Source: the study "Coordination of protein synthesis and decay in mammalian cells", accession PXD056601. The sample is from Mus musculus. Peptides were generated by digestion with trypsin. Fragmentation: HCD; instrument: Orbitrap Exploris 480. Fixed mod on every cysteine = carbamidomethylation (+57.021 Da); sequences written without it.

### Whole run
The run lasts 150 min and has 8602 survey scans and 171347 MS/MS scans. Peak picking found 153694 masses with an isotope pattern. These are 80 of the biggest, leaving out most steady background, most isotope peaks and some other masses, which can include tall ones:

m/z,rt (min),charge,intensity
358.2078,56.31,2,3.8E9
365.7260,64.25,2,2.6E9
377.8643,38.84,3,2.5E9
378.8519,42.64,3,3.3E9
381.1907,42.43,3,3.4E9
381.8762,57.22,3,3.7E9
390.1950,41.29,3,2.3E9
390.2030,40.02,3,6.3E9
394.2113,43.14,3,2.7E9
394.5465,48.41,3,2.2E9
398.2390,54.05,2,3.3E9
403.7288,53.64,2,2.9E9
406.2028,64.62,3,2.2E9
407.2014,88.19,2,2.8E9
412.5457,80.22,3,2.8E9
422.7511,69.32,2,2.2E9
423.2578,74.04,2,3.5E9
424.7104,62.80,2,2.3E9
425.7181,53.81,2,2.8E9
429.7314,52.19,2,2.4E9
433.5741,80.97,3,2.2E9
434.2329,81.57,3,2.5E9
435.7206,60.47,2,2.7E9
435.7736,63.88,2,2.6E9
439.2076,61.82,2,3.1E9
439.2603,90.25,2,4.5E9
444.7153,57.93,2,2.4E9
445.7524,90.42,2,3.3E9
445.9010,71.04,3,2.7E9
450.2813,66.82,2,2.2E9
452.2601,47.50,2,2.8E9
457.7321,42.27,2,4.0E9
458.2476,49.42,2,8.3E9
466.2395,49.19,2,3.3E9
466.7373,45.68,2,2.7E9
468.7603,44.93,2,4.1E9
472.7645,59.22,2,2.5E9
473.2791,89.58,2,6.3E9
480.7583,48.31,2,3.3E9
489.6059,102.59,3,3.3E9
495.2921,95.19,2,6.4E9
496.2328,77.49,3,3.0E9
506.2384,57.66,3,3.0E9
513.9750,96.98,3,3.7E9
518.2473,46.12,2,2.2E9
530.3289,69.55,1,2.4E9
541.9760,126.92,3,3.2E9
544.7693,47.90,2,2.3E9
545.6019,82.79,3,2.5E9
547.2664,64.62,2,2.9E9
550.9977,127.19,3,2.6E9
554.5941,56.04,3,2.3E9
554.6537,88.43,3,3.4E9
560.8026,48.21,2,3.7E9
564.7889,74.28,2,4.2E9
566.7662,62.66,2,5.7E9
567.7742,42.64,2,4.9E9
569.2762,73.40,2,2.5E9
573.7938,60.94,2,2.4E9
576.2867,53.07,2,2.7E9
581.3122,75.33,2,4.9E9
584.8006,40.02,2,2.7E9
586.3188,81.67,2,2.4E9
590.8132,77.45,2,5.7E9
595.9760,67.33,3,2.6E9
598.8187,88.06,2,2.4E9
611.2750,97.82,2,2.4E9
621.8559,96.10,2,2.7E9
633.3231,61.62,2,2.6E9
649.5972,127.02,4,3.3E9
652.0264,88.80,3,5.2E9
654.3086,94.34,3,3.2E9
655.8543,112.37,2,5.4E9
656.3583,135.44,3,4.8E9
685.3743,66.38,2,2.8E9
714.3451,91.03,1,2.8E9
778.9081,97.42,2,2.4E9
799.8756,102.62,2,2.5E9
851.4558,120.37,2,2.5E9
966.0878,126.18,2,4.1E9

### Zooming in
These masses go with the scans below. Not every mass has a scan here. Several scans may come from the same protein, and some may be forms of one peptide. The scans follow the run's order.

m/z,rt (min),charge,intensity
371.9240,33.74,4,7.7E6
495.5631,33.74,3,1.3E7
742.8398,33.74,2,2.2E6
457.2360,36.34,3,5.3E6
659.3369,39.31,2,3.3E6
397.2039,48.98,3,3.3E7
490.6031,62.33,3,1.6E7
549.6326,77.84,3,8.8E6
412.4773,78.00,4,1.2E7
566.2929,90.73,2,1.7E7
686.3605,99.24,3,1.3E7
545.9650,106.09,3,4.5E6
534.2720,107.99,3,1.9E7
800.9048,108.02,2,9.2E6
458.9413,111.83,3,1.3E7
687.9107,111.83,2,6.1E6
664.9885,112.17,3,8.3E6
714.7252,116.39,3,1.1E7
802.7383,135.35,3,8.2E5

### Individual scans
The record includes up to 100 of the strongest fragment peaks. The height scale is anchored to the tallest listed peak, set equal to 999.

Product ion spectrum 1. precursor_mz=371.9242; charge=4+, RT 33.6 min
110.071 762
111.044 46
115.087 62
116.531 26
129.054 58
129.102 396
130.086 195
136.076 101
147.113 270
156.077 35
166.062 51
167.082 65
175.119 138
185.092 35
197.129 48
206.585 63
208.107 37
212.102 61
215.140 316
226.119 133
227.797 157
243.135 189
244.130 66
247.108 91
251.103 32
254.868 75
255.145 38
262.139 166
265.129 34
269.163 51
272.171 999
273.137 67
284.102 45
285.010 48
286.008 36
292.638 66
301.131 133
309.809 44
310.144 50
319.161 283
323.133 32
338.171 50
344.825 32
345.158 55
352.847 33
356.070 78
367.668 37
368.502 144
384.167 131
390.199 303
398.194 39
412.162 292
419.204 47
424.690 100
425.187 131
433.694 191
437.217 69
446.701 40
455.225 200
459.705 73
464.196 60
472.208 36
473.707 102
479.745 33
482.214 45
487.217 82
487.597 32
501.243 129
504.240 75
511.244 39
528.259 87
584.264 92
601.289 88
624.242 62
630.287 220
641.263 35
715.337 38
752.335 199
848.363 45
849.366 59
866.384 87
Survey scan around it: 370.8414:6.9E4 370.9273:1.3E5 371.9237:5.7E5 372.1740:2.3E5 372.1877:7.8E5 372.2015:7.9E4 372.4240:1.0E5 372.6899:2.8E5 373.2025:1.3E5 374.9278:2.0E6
Top hit: EYHPDKNPNAGDK (high)
Peaks accounted for:
  110.071 imm(H)
  129.102 y1-H2O
  130.086 y1-NH3
  136.076 imm(Y)
  147.113 y1
  206.585 b3-H2O++
  244.130 y2-H2O
  262.139 y2
  292.638 y6-NH3++
  319.161 y3
  367.668 parent-NH3++++
  390.199 y4
  398.194 y11+++
  412.162 b3-H2O
  433.694 b7-H2O++
  455.225 internal-PDKN
  482.214 b8-H2O++
  487.217 y5-NH3
  504.240 y5
  528.259 y10++
  584.264 y6-NH3
  601.289 y6
  624.242 b5-H2O
  715.337 y7
  752.335 b6-H2O
  866.384 b7-H2O

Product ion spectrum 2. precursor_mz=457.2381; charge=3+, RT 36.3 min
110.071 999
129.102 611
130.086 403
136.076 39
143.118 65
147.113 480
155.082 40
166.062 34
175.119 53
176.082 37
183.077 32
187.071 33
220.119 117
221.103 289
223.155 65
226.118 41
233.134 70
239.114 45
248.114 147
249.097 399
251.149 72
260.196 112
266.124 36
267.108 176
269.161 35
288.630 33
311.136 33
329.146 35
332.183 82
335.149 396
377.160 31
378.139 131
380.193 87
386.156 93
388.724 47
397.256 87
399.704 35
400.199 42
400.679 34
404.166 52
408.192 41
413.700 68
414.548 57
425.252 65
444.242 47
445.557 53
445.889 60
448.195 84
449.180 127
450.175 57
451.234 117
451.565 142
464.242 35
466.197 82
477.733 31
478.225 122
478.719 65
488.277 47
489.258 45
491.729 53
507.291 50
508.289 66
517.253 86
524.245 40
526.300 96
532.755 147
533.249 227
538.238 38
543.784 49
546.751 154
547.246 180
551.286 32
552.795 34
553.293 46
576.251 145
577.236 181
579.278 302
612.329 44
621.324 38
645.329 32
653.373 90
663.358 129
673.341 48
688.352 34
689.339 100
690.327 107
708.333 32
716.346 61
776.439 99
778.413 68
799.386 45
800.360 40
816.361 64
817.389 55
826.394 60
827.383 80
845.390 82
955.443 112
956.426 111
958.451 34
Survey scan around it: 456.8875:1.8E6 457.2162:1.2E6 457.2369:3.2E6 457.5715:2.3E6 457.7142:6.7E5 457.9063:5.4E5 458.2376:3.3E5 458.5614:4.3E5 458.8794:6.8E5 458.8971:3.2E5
Top hit: QHEAQLHEHIK (high)
Peaks accounted for:
  110.071 imm(H)
  129.102 y1-H2O
  130.086 y1-NH3
  147.113 y1
  223.155 internal-LH-CO
  239.114 internal-HE-CO
  248.114 b2-H2O
  249.097 b2-NH3
  251.149 internal-LH
  260.196 y2
  266.124 b2
  267.108 internal-HE
  288.630 b5-H2O++
  311.136 internal-EAQ-H2O
  329.146 internal-EAQ
  332.183 y5++
  377.160 b3-H2O
  378.139 b3-NH3
  380.193 internal-LHE
  386.156 internal-HEH-H2O
  388.724 y6++
  397.256 y3
  404.166 internal-HEH
  413.700 b7-H2O++
  414.548 y10+++
  444.242 y7-NH3++
  448.195 b4-H2O
  449.180 b4-NH3
  451.234 parent-H2O+++
  451.565 parent-NH3+++
  478.225 b8-H2O++
  478.719 b8-NH3++
  488.277 y8++
  508.289 y4-H2O
  517.253 internal-LHEH
  526.300 y4
  543.784 y9-H2O++
  546.751 b9-H2O++
  547.246 b9-NH3++
  552.795 y9++
  553.293 y9++ isotope
  576.251 b5-H2O
  577.236 b5-NH3
  621.324 y10++
  663.358 y5
  689.339 b6-H2O
  690.327 b6-NH3
  776.439 y6
  826.394 b7-H2O
  827.383 b7-NH3
  955.443 b8-H2O
  956.426 b8-NH3

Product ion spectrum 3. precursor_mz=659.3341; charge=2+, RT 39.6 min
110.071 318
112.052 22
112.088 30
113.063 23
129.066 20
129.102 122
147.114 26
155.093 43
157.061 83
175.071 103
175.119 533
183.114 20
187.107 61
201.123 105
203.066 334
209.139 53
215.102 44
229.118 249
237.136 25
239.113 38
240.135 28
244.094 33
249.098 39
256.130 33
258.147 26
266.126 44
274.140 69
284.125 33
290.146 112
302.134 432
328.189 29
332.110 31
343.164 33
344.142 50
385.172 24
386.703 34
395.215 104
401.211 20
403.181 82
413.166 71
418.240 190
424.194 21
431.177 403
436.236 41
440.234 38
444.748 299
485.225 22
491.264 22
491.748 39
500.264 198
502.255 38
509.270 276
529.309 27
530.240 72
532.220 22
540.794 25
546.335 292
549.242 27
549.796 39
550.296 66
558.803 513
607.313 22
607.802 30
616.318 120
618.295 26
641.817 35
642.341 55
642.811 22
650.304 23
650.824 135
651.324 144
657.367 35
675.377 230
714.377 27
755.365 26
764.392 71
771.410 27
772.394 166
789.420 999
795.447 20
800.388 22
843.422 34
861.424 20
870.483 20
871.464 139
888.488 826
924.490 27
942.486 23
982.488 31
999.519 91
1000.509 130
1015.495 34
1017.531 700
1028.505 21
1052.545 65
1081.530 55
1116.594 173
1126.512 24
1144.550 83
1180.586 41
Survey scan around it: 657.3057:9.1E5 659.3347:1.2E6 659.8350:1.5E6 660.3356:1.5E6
Top hit: HQQELLEHQR (fairly high)
Peaks accounted for:
  110.071 imm(H)
  112.088 imm(R-NH3)
  175.119 y1
  249.098 b2-NH3
  266.126 b2
  440.234 y3
  618.295 b5-H2O
  650.824 parent-NH3++
  651.324 parent-NH3++ isotope
  795.447 y6
  924.490 y7
  1015.495 b8
  1052.545 y8

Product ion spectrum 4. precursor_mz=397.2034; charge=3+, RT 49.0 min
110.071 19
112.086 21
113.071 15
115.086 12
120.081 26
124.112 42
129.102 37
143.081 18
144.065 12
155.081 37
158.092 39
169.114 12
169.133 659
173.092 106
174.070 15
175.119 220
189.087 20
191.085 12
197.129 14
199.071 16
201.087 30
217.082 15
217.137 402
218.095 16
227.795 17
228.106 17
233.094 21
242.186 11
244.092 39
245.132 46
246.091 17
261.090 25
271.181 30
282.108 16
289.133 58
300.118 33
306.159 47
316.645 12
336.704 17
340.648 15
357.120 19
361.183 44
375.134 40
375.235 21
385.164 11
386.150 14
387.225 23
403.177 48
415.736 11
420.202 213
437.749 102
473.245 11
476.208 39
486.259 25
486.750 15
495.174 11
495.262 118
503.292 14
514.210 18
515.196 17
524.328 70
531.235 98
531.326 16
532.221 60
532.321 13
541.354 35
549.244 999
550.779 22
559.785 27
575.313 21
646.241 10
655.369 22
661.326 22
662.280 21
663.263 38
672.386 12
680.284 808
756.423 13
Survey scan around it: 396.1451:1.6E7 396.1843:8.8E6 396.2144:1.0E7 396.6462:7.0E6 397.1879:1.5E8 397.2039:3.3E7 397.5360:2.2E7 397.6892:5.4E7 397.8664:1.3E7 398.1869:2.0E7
Top hit: AEDTTMPIRR (high)
Peaks accounted for:
  112.086 imm(R-NH3)
  158.092 y1-NH3
  173.092 a2
  175.119 y1
  201.087 b2
  271.181 y4++
  336.704 y5++
  387.225 y6++
  437.749 y7++
  486.259 y8-H2O++
  486.750 y8-NH3++
  495.262 y8++
  524.328 y4-NH3
  541.354 y4
  550.779 y9-H2O++
  559.785 y9++
  655.369 y5-NH3
  756.423 y6-NH3

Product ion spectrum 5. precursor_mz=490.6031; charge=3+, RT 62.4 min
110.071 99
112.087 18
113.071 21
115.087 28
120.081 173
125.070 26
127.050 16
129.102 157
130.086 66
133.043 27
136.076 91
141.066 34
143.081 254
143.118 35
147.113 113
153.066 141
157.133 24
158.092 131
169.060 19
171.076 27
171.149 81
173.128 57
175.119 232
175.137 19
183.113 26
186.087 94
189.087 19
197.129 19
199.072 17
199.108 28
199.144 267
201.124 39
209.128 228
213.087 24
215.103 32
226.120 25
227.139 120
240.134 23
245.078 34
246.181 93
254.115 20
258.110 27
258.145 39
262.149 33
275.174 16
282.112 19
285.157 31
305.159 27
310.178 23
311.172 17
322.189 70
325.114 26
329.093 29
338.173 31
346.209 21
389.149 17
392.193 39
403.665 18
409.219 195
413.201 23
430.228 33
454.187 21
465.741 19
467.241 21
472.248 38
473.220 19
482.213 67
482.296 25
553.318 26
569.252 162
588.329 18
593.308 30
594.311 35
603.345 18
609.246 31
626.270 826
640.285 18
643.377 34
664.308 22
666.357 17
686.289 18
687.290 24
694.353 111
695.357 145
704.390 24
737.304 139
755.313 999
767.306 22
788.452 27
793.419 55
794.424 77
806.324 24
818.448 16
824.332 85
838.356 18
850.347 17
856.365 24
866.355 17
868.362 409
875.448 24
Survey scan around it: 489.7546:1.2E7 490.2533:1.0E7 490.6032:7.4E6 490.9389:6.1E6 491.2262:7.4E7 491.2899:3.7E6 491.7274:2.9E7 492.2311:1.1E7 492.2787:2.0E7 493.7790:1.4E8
Top hit: LSSTVGHSLIEAQK (fairly high)
Peaks accounted for:
  110.071 imm(H)
  129.102 y1-H2O
  130.086 y1-NH3
  147.113 y1
  173.128 a2
  183.113 b2-H2O
  201.124 b2
  258.145 y2-NH3
  275.174 y2
  346.209 y3
  588.329 y5
  788.452 y7

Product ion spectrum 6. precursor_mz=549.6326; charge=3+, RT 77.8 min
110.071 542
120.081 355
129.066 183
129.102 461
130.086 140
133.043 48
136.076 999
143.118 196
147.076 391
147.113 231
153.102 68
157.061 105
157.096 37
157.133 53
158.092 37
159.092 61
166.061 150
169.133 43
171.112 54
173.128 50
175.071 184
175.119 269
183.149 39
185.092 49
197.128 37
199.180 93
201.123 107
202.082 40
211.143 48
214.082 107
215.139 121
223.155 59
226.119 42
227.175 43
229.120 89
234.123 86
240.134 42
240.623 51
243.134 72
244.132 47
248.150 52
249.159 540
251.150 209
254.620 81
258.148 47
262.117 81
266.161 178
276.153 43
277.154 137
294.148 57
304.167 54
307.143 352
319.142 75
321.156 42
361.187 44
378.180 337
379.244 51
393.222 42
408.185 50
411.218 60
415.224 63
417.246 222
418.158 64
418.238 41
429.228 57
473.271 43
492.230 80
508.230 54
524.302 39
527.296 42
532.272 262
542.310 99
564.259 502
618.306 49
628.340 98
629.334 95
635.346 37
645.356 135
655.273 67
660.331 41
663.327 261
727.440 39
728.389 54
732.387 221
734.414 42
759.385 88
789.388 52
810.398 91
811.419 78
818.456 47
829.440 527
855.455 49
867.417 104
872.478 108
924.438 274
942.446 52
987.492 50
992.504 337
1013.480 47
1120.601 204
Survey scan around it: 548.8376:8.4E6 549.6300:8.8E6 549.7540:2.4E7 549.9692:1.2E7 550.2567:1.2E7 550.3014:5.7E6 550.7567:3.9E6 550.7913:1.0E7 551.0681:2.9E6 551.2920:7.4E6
Top hit: YIIHKYPSLDLER (high)
Peaks accounted for:
  110.071 imm(H)
  136.076 imm(Y)
  158.092 y1-NH3
  175.119 y1
  249.159 a2
  277.154 b2
  379.244 internal-IHK
  415.224 y7++
  417.246 y3
  527.296 b4
  532.272 y4
  542.310 internal-IHKY
  629.334 y10++
  645.356 y5
  732.387 y6
  818.456 b6
  829.440 y7
  992.504 y8
  1120.601 y9
Likely co-fragmented peptide: SSGGFVWACK (2+), giving y1 147.113, b2 175.071, y2 307.143, y3 378.180, y4 564.259, y5 663.327, y6 810.398, y7 867.417, y8 924.438

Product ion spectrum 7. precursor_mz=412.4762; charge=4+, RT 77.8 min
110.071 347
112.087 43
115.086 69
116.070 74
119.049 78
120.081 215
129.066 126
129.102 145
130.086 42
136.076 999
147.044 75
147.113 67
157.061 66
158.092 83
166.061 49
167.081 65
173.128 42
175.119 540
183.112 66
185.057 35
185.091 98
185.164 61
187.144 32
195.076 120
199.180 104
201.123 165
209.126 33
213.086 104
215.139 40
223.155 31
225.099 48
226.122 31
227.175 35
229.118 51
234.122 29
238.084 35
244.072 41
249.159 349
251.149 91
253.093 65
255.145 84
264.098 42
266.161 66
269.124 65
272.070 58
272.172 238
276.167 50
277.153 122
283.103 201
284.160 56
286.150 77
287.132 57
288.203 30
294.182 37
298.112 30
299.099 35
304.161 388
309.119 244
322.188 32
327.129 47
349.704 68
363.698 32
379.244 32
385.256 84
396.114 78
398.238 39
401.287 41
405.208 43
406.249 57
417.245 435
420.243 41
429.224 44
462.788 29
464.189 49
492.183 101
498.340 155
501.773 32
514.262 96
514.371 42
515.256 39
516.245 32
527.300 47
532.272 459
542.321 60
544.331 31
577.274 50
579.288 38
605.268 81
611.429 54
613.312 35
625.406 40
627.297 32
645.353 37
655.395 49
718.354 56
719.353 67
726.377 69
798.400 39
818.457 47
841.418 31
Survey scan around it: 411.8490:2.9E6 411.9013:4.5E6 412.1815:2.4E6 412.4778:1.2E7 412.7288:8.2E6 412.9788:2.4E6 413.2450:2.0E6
The same neutral mass as scan 6, at another charge and at about the same time. Recurring here: scan 6's b2, b4, b6, y1, y3, y4 and y5.
Top hit: YIIHKYPSLDLER (high)
Peaks accounted for:
  110.071 imm(H)
  112.087 imm(R-NH3)
  136.076 imm(Y)
  158.092 y1-NH3
  167.081 internal-PS-H2O
  173.128 internal-SL-CO
  175.119 y1
  183.112 internal-SL-H2O
  185.091 internal-PS
  199.180 internal-II-CO
  201.123 internal-SL
  209.126 y3++
  223.155 internal-IH-CO
  227.175 internal-II
  229.118 internal-LD
  249.159 a2
  251.149 internal-IH
  255.145 b4-H2O++
  266.161 internal-HK
  277.153 b2
  286.150 y2-H2O
  287.132 y2-NH3
  304.161 y2
  379.244 internal-IHK
  417.245 y3
  429.224 internal-HKY
  501.773 b8++
  514.262 y4-H2O
  527.300 b4
  532.272 y4
  645.353 y5
  655.395 b5
  818.457 b6

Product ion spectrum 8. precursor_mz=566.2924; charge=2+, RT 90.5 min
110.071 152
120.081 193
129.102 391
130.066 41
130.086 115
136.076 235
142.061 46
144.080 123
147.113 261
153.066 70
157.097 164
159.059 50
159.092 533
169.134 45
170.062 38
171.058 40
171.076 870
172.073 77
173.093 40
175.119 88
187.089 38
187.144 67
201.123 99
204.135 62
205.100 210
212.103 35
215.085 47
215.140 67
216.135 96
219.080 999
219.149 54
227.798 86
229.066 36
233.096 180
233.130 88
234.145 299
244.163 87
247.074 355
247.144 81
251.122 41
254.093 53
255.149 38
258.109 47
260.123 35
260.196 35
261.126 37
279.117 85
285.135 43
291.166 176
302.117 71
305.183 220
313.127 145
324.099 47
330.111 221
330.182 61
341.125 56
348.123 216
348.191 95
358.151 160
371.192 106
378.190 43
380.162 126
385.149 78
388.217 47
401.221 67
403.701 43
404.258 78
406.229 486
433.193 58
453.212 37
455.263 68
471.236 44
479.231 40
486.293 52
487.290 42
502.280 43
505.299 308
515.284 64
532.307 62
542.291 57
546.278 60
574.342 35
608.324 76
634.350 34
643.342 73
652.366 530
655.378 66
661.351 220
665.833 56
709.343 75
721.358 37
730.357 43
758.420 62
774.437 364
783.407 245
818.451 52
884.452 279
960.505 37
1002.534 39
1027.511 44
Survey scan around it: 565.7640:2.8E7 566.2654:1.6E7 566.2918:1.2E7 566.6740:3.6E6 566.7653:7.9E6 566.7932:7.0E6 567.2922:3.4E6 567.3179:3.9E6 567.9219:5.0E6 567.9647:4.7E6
Top hit: NGWLEQISGK (high)
Peaks accounted for:
  129.102 y1-H2O
  130.086 y1-NH3
  147.113 y1
  159.092 imm(W)
  172.073 b2
  204.135 y2
  291.166 y3
  341.125 b3-NH3
  358.151 b3
  404.258 y4
  471.236 b4
  515.284 y5-NH3
  532.307 y5
  643.342 y6-H2O
  661.351 y6
  774.437 y7
  960.505 y8
Likely co-fragmented peptide: DMTMFVTASK (2+), giving y2 234.145, b2 247.074, y3 305.183, b3 348.123, y4 406.229, y5 505.299, y6 652.366, y7 783.407, y8 884.452

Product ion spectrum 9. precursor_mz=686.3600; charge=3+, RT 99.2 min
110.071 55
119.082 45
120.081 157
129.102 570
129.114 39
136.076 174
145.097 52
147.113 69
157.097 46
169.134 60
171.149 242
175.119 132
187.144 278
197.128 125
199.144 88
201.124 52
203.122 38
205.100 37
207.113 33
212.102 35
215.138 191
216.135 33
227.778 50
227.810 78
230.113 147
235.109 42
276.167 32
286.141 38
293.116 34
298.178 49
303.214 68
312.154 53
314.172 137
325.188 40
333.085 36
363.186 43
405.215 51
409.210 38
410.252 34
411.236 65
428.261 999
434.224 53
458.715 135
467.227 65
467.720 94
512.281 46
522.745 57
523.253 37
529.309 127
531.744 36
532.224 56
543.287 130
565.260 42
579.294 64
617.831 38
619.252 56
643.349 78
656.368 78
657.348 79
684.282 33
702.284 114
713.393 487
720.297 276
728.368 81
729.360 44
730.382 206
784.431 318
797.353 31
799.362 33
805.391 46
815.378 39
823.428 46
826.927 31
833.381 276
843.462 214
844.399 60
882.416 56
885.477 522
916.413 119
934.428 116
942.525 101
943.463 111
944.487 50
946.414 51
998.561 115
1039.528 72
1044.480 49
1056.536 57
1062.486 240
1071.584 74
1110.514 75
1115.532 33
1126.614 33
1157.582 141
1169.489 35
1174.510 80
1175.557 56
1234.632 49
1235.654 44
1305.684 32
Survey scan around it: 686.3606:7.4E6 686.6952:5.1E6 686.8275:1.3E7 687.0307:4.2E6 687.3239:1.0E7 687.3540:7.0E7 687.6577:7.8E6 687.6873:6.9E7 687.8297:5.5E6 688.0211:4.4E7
Top hit: FKEISFAYEVLSNPEKR (high)
Peaks accounted for:
  120.081 imm(F)
  129.114 imm(R)
  136.076 imm(Y)
  175.119 y1
  276.167 b2
  303.214 y2
  405.215 b3
  512.281 y4-NH3
  529.309 y4
  617.831 y10++
  643.349 y5
  730.382 y6
  823.428 b7
  826.927 y14++
  843.462 y7
  942.525 y8
  1071.584 y9
  1115.532 b9
  1234.632 y10
  1305.684 y11
Likely co-fragmented peptide: VVDLM[+15.9949]AYMASKE (2+), giving b2 199.144, b3 314.172, y3 363.186, y4 434.224, y5 565.260, y7 799.362, y10 1174.510

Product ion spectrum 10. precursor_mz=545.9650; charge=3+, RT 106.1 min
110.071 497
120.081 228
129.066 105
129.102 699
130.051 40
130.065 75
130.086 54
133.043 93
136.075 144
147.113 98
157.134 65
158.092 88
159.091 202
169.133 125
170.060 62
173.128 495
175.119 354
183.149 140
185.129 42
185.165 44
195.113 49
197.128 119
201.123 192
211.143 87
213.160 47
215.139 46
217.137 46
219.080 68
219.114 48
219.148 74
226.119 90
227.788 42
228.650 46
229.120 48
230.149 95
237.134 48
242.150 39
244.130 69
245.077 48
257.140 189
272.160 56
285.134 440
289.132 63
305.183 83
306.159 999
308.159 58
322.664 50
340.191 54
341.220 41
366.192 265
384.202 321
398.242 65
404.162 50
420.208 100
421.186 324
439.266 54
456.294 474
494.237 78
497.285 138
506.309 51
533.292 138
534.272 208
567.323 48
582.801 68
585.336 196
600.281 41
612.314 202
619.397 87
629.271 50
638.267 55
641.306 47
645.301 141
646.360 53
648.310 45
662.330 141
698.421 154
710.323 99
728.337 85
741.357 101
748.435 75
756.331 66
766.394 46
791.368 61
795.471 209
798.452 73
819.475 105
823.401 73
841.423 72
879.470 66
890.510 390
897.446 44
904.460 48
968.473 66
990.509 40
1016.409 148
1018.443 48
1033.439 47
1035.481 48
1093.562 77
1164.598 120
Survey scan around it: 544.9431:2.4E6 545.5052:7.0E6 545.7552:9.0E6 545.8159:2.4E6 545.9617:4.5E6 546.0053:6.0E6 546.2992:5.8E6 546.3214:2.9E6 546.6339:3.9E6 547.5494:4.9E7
Top hit: LDHQFSLPLEPALR (high)
Peaks accounted for:
  110.071 imm(H)
  120.081 imm(F)
  158.092 y1-NH3
  175.119 y1
  201.123 a2
  228.650 y4++
  229.120 b2
  398.242 y7++
  439.266 y4-NH3
  456.294 y4
  494.237 b4
  567.323 y5-H2O
  585.336 y5
  641.306 b5
  698.421 y6
  710.323 b6-H2O
  728.337 b6
  795.471 y7
  841.423 b7
Likely co-fragmented peptide: HFVLDECDKMLEQLDMR (4+), giving b2 285.134, y2 306.159, b3 384.202, y3 421.186, b4 497.285, y4 534.272, b5 612.314, y5 662.330, b6 741.357, y6 791.368, y7 904.460, b8 1016.409

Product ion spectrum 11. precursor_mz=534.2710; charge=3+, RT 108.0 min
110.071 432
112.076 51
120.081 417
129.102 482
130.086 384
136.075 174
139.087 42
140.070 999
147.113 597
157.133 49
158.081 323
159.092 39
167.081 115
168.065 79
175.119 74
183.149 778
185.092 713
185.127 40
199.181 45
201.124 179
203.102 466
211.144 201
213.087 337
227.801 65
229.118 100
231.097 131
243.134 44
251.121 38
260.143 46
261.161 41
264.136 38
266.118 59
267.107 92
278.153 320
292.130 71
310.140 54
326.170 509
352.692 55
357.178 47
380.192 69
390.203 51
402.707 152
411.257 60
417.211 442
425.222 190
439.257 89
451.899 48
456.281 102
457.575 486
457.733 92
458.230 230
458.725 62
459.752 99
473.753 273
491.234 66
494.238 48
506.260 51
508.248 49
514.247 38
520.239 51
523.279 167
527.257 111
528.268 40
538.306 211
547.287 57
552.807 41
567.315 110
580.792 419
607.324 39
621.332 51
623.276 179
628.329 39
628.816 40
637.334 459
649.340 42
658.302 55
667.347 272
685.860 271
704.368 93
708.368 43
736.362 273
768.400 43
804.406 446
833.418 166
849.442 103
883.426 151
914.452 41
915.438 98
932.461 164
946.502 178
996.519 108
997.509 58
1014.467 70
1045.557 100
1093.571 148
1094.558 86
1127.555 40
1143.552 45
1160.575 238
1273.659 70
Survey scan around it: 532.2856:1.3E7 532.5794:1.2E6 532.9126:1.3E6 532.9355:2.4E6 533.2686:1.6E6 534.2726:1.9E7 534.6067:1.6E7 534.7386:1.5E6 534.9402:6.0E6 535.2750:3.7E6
Top hit: ETPLDLQHELFMK (high)
Peaks accounted for:
  110.071 imm(H)
  120.081 imm(F)
  129.102 y1-H2O
  130.086 y1-NH3
  147.113 y1
  183.149 internal-PL-CO
  201.124 internal-LD-CO
  203.102 a2
  211.144 internal-PL
  213.087 b2-H2O
  229.118 internal-LD
  231.097 b2
  243.134 internal-EL
  260.143 y2-H2O
  261.161 internal-LF
  267.107 internal-HE
  278.153 y2
  310.140 b3-H2O
  326.170 internal-PLD
  357.178 internal-DLQ
  380.192 internal-HEL
  390.203 internal-ELF
  402.707 y6++
  425.222 y3
  439.257 internal-PLDL
  457.575 y11+++
  457.733 y7-H2O++
  458.725 b8-H2O++
  494.238 internal-DLQH
  508.248 internal-LQHE
  523.279 y8++
  527.257 internal-HELF
  528.268 parent-H2O+++
  538.306 y4
  567.315 internal-PLDLQ
  580.792 y9++
  628.329 y10-H2O++
  628.816 y10-NH3++
  637.334 y10++
  649.340 y5-H2O
  667.347 y5
  685.860 y11++
  704.368 internal-PLDLQH
  804.406 y6
  914.452 y7-H2O
  915.438 y7-NH3
  932.461 y7
  1045.557 y8
  1143.552 y9-NH3
  1160.575 y9
  1273.659 y10

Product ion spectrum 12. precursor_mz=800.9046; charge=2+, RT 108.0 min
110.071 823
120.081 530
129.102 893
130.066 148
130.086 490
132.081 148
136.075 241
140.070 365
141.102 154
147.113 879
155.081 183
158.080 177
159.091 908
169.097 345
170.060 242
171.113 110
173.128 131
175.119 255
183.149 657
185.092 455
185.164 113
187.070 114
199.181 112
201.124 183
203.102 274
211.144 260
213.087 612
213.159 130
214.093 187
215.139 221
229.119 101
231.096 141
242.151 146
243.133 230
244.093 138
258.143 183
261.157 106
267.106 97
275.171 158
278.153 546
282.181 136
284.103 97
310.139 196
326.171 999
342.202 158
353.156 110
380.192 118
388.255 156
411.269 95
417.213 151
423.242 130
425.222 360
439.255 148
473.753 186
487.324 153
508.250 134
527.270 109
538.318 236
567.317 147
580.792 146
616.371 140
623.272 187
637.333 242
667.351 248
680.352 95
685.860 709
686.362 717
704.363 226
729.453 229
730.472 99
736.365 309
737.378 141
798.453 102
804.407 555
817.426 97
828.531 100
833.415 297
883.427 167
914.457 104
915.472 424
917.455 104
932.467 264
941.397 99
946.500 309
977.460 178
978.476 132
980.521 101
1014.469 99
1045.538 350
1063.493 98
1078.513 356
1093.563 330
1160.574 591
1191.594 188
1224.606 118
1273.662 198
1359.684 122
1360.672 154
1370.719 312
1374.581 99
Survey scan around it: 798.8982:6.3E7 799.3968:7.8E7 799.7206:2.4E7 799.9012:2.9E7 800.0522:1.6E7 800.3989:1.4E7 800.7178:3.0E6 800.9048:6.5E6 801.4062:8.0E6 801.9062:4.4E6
Same neutral mass as scan 11, at another charge and at about the same time. Shared peaks include that scan's y6, y7, y8, y9, y9++, y10, y10++ and y11++.
Top hit: ETPLDLQHELFMK (high)
Peaks accounted for:
  110.071 imm(H)
  120.081 imm(F)
  129.102 y1-H2O
  130.086 y1-NH3
  147.113 y1
  203.102 a2
  213.087 b2-H2O
  231.096 b2
  278.153 y2
  310.139 b3-H2O
  326.171 internal-PLD
  342.202 internal-LDL
  380.192 internal-HEL
  425.222 y3
  439.255 internal-PLDL
  508.250 internal-LQHE
  567.317 internal-PLDLQ
  580.792 y9++
  637.333 y10++
  667.351 y5
  685.860 y11++
  686.362 y11++ isotope
  804.407 y6
  914.457 y7-H2O
  932.467 y7
  1045.538 y8
  1063.493 b9
  1160.574 y9
  1273.662 y10
  1370.719 y11

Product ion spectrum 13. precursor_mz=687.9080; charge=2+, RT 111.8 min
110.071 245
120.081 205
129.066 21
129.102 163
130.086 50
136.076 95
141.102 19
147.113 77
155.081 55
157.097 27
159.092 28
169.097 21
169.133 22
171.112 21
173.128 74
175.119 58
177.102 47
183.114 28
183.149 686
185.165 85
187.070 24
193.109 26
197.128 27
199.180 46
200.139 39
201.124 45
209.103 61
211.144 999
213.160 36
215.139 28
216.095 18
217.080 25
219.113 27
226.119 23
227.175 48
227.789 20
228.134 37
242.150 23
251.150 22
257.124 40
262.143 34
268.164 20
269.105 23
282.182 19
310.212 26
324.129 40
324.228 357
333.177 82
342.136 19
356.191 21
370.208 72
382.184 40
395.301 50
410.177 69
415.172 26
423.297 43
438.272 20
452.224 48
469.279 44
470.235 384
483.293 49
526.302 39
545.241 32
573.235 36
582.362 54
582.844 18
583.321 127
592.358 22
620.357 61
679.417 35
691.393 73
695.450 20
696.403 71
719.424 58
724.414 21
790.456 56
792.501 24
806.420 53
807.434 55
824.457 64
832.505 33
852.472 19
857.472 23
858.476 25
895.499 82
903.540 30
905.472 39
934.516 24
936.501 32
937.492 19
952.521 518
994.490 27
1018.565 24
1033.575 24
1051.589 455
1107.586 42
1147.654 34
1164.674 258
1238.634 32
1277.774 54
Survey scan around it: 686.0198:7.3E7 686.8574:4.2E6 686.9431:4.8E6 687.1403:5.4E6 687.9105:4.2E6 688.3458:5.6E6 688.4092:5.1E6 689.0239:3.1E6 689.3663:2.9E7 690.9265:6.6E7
Top hit: PLIVGAQLIHADK (high)
Peaks accounted for:
  110.071 imm(H)
  129.066 internal-GA
  129.102 y1-H2O
  130.086 y1-NH3
  147.113 y1
  157.097 internal-VG
  183.149 a2
  185.165 internal-IV-CO
  187.070 internal-AD
  199.180 internal-LI-CO
  209.103 internal-HA
  211.144 b2
  213.160 internal-IV
  227.175 internal-LI
  228.134 internal-VGA
  242.150 internal-QL
  251.150 internal-IH
  257.124 internal-GAQ
  262.143 y2
  324.129 internal-HAD
  324.228 b3
  333.177 y3
  356.191 internal-VGAQ
  370.208 internal-GAQL
  395.301 a4
  423.297 b4
  452.224 y4-H2O
  470.235 y4
  526.302 y10++
  582.844 y11++
  583.321 y5
  679.417 b7
  696.403 y6
  792.501 b8
  807.434 y7-NH3
  824.457 y7
  895.499 y8
  934.516 y9-H2O
  952.521 y9
  1033.575 y10-H2O
  1051.589 y10
  1147.654 y11-NH3
  1164.674 y11

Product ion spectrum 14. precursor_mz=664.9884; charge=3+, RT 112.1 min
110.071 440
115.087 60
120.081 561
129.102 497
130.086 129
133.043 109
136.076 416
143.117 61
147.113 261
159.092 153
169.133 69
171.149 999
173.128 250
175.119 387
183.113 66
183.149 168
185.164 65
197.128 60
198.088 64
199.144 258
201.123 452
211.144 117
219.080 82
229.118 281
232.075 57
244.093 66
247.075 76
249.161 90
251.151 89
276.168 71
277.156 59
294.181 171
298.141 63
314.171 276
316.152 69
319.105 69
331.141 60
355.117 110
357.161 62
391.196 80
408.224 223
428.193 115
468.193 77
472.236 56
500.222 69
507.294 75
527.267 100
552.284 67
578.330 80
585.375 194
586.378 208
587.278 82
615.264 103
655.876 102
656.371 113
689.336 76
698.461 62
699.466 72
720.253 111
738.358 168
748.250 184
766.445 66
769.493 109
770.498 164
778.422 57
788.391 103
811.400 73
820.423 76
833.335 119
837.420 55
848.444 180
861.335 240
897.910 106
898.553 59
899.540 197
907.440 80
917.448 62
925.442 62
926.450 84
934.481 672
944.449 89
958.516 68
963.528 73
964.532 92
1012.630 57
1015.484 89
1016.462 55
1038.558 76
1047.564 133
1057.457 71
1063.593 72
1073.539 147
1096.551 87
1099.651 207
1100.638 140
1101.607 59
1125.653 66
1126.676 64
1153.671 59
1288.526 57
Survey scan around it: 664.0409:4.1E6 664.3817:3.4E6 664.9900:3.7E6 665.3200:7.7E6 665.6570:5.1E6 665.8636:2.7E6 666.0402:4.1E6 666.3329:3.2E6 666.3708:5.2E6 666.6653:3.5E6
Top hit: VVDMFGCHLPVCAVNFK (high)
Peaks accounted for:
  110.071 imm(H)
  120.081 imm(F)
  129.102 y1-H2O
  130.086 y1-NH3
  133.043 imm(C(cam))
  147.113 y1
  171.149 a2
  199.144 b2
  276.168 y2-H2O
  277.156 y2-NH3
  294.181 y2
  314.171 b3
  331.141 internal-VCA
  355.117 internal-GCH
  357.161 internal-PVC
  391.196 y3-NH3
  408.224 y3
  428.193 internal-PVCA
  507.294 y4
  527.267 internal-PVCAV
  578.330 y5
  738.358 y6
  837.420 y7
  897.910 y15++
  917.448 y8-NH3
  934.481 y8
  1047.564 y9

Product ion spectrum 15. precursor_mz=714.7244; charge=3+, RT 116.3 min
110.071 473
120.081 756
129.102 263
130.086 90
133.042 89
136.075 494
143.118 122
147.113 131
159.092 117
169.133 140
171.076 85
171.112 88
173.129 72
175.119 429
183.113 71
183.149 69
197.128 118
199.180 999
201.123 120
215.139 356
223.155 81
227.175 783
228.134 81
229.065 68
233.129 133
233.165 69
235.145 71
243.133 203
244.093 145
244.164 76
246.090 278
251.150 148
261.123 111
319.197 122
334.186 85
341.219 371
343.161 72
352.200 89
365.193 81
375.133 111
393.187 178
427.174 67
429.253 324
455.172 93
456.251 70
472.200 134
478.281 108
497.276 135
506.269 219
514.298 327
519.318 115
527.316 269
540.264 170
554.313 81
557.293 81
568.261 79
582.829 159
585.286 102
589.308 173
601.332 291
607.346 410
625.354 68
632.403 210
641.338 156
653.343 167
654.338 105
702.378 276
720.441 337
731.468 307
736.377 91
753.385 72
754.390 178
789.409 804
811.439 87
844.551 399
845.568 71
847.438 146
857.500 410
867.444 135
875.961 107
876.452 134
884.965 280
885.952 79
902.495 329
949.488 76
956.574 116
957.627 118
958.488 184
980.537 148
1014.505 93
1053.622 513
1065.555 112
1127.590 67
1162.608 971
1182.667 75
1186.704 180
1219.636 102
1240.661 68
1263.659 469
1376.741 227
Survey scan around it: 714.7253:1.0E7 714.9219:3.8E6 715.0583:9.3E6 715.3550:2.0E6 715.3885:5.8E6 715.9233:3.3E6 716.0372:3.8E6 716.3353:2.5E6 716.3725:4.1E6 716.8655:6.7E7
Top hit: ILFPGTHLTPYLSTSPLER (high)
Peaks accounted for:
  110.071 imm(H)
  120.081 imm(F)
  136.075 imm(Y)
  173.129 internal-LS-CO
  175.119 y1
  183.113 internal-LS-H2O
  197.128 internal-LT-H2O
  199.180 a2
  201.123 internal-LS
  215.139 internal-LT
  223.155 internal-HL-CO
  227.175 b2
  233.129 internal-PY-CO
  251.150 internal-HL
  261.123 internal-PY
  334.186 internal-THL-H2O
  352.200 internal-THL
  393.187 internal-PGTH
  497.276 y4-NH3
  506.269 internal-PGTHL
  514.298 y4
  601.332 y5
  702.378 y6
  789.409 y7
  875.961 y16-H2O++
  876.452 y16-NH3++
  884.965 y16++
  902.495 y8
  949.488 y17-H2O++
  1065.555 y9
  1162.608 y10
  1240.661 b11
  1263.659 y11
  1376.741 y12
Likely co-fragmented peptide: LEDNLLVLTVATK (2+), giving y1 147.113, b2 243.133, y3 319.197, b4 472.200, b5 585.286, y7 731.468, y8 844.551, y11 1186.704

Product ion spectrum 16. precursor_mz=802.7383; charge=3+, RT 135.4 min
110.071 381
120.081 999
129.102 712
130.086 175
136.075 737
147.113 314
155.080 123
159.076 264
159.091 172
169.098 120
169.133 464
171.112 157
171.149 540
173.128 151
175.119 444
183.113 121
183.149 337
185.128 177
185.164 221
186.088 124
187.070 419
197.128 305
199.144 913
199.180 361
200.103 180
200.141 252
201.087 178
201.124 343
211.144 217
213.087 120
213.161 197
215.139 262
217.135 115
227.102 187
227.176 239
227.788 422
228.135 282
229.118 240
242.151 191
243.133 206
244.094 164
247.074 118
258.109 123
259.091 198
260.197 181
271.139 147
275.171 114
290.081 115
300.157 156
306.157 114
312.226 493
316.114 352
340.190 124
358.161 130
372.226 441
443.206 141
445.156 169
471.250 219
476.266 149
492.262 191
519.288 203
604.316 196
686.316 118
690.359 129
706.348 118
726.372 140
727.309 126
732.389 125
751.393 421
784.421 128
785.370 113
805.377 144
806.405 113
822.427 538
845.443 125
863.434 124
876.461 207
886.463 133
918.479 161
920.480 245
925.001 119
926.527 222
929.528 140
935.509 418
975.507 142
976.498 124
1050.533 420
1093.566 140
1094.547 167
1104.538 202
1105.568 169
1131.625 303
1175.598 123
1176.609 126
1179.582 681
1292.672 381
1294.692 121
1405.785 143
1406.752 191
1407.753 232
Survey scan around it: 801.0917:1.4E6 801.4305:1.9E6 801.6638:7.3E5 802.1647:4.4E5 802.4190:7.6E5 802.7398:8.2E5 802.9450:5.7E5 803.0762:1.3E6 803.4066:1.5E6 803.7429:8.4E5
Top hit: DAEELAAQLQMLFSKFPDPAGK (fairly high)
Peaks accounted for:
  120.081 imm(F)
  129.102 y1-H2O
  130.086 y1-NH3
  147.113 y1
  159.076 a2
  187.070 b2
  275.171 y3
  316.114 b3
  372.226 y4
  445.156 b4
  845.443 y15-NH3++
  1093.566 y10

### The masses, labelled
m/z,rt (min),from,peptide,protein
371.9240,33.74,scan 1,EYHPDKNPNAGDK,Dnaja2
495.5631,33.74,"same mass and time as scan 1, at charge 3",EYHPDKNPNAGDK,Dnaja2
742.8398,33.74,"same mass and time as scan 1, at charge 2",EYHPDKNPNAGDK,Dnaja2
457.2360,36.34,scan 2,QHEAQLHEHIK,Hdac4
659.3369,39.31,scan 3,HQQELLEHQR,Hdac4
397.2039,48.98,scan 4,AEDTTMPIRR,Hp1bp3
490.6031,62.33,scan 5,LSSTVGHSLIEAQK,Hdac4
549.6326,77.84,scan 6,YIIHKYPSLDLER,a variant or close relative of Hp1bp3
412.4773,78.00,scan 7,YIIHKYPSLDLER,a variant or close relative of Hp1bp3
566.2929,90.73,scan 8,NGWLEQISGK,Hp1bp3
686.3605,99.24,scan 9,FKEISFAYEVLSNPEKR,Dnaja2
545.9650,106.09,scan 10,LDHQFSLPLEPALR,Hdac4
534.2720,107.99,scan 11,ETPLDLQHELFMK,Alg1
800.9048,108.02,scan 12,ETPLDLQHELFMK,Alg1
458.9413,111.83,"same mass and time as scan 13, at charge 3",PLIVGAQLIHADK,Hp1bp3
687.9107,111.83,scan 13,PLIVGAQLIHADK,Hp1bp3
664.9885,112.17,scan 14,VVDMFGCHLPVCAVNFK,Alg1
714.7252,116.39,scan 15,ILFPGTHLTPYLSTSPLER,Hdac4
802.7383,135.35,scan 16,DAEELAAQLQMLFSKFPDPAGK,Alg1

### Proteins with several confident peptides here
- Scans 1 and 9: 2 peptides of DnaJ homolog subfamily A member 2 (Dnaja2, Q9QYJ0). These scans cover residues 34-63 of its 412 residues.
- Scans 2, 3, 5, 10 and 15: 5 peptides of Histone deacetylase 4 (Hdac4, Q6NZM9). These scans cover residues 53-66, 102-112, 122-131, 384-402 and 1026-1039 of its 1076 residues.
- Scans 4, 6, 7, 8 and 13: 4 peptides of Heterochromatin protein 1-binding protein 3 (Hp1bp3, Q3TEA8) or of its close relatives.
- Scans 11, 12, 14 and 16: 3 peptides of Chitobiosyldiphosphodolichol beta-mannosyltransferase (Alg1, Q921Q3). These scans cover residues 224-236, 379-395 and 412-433 of its 482 residues.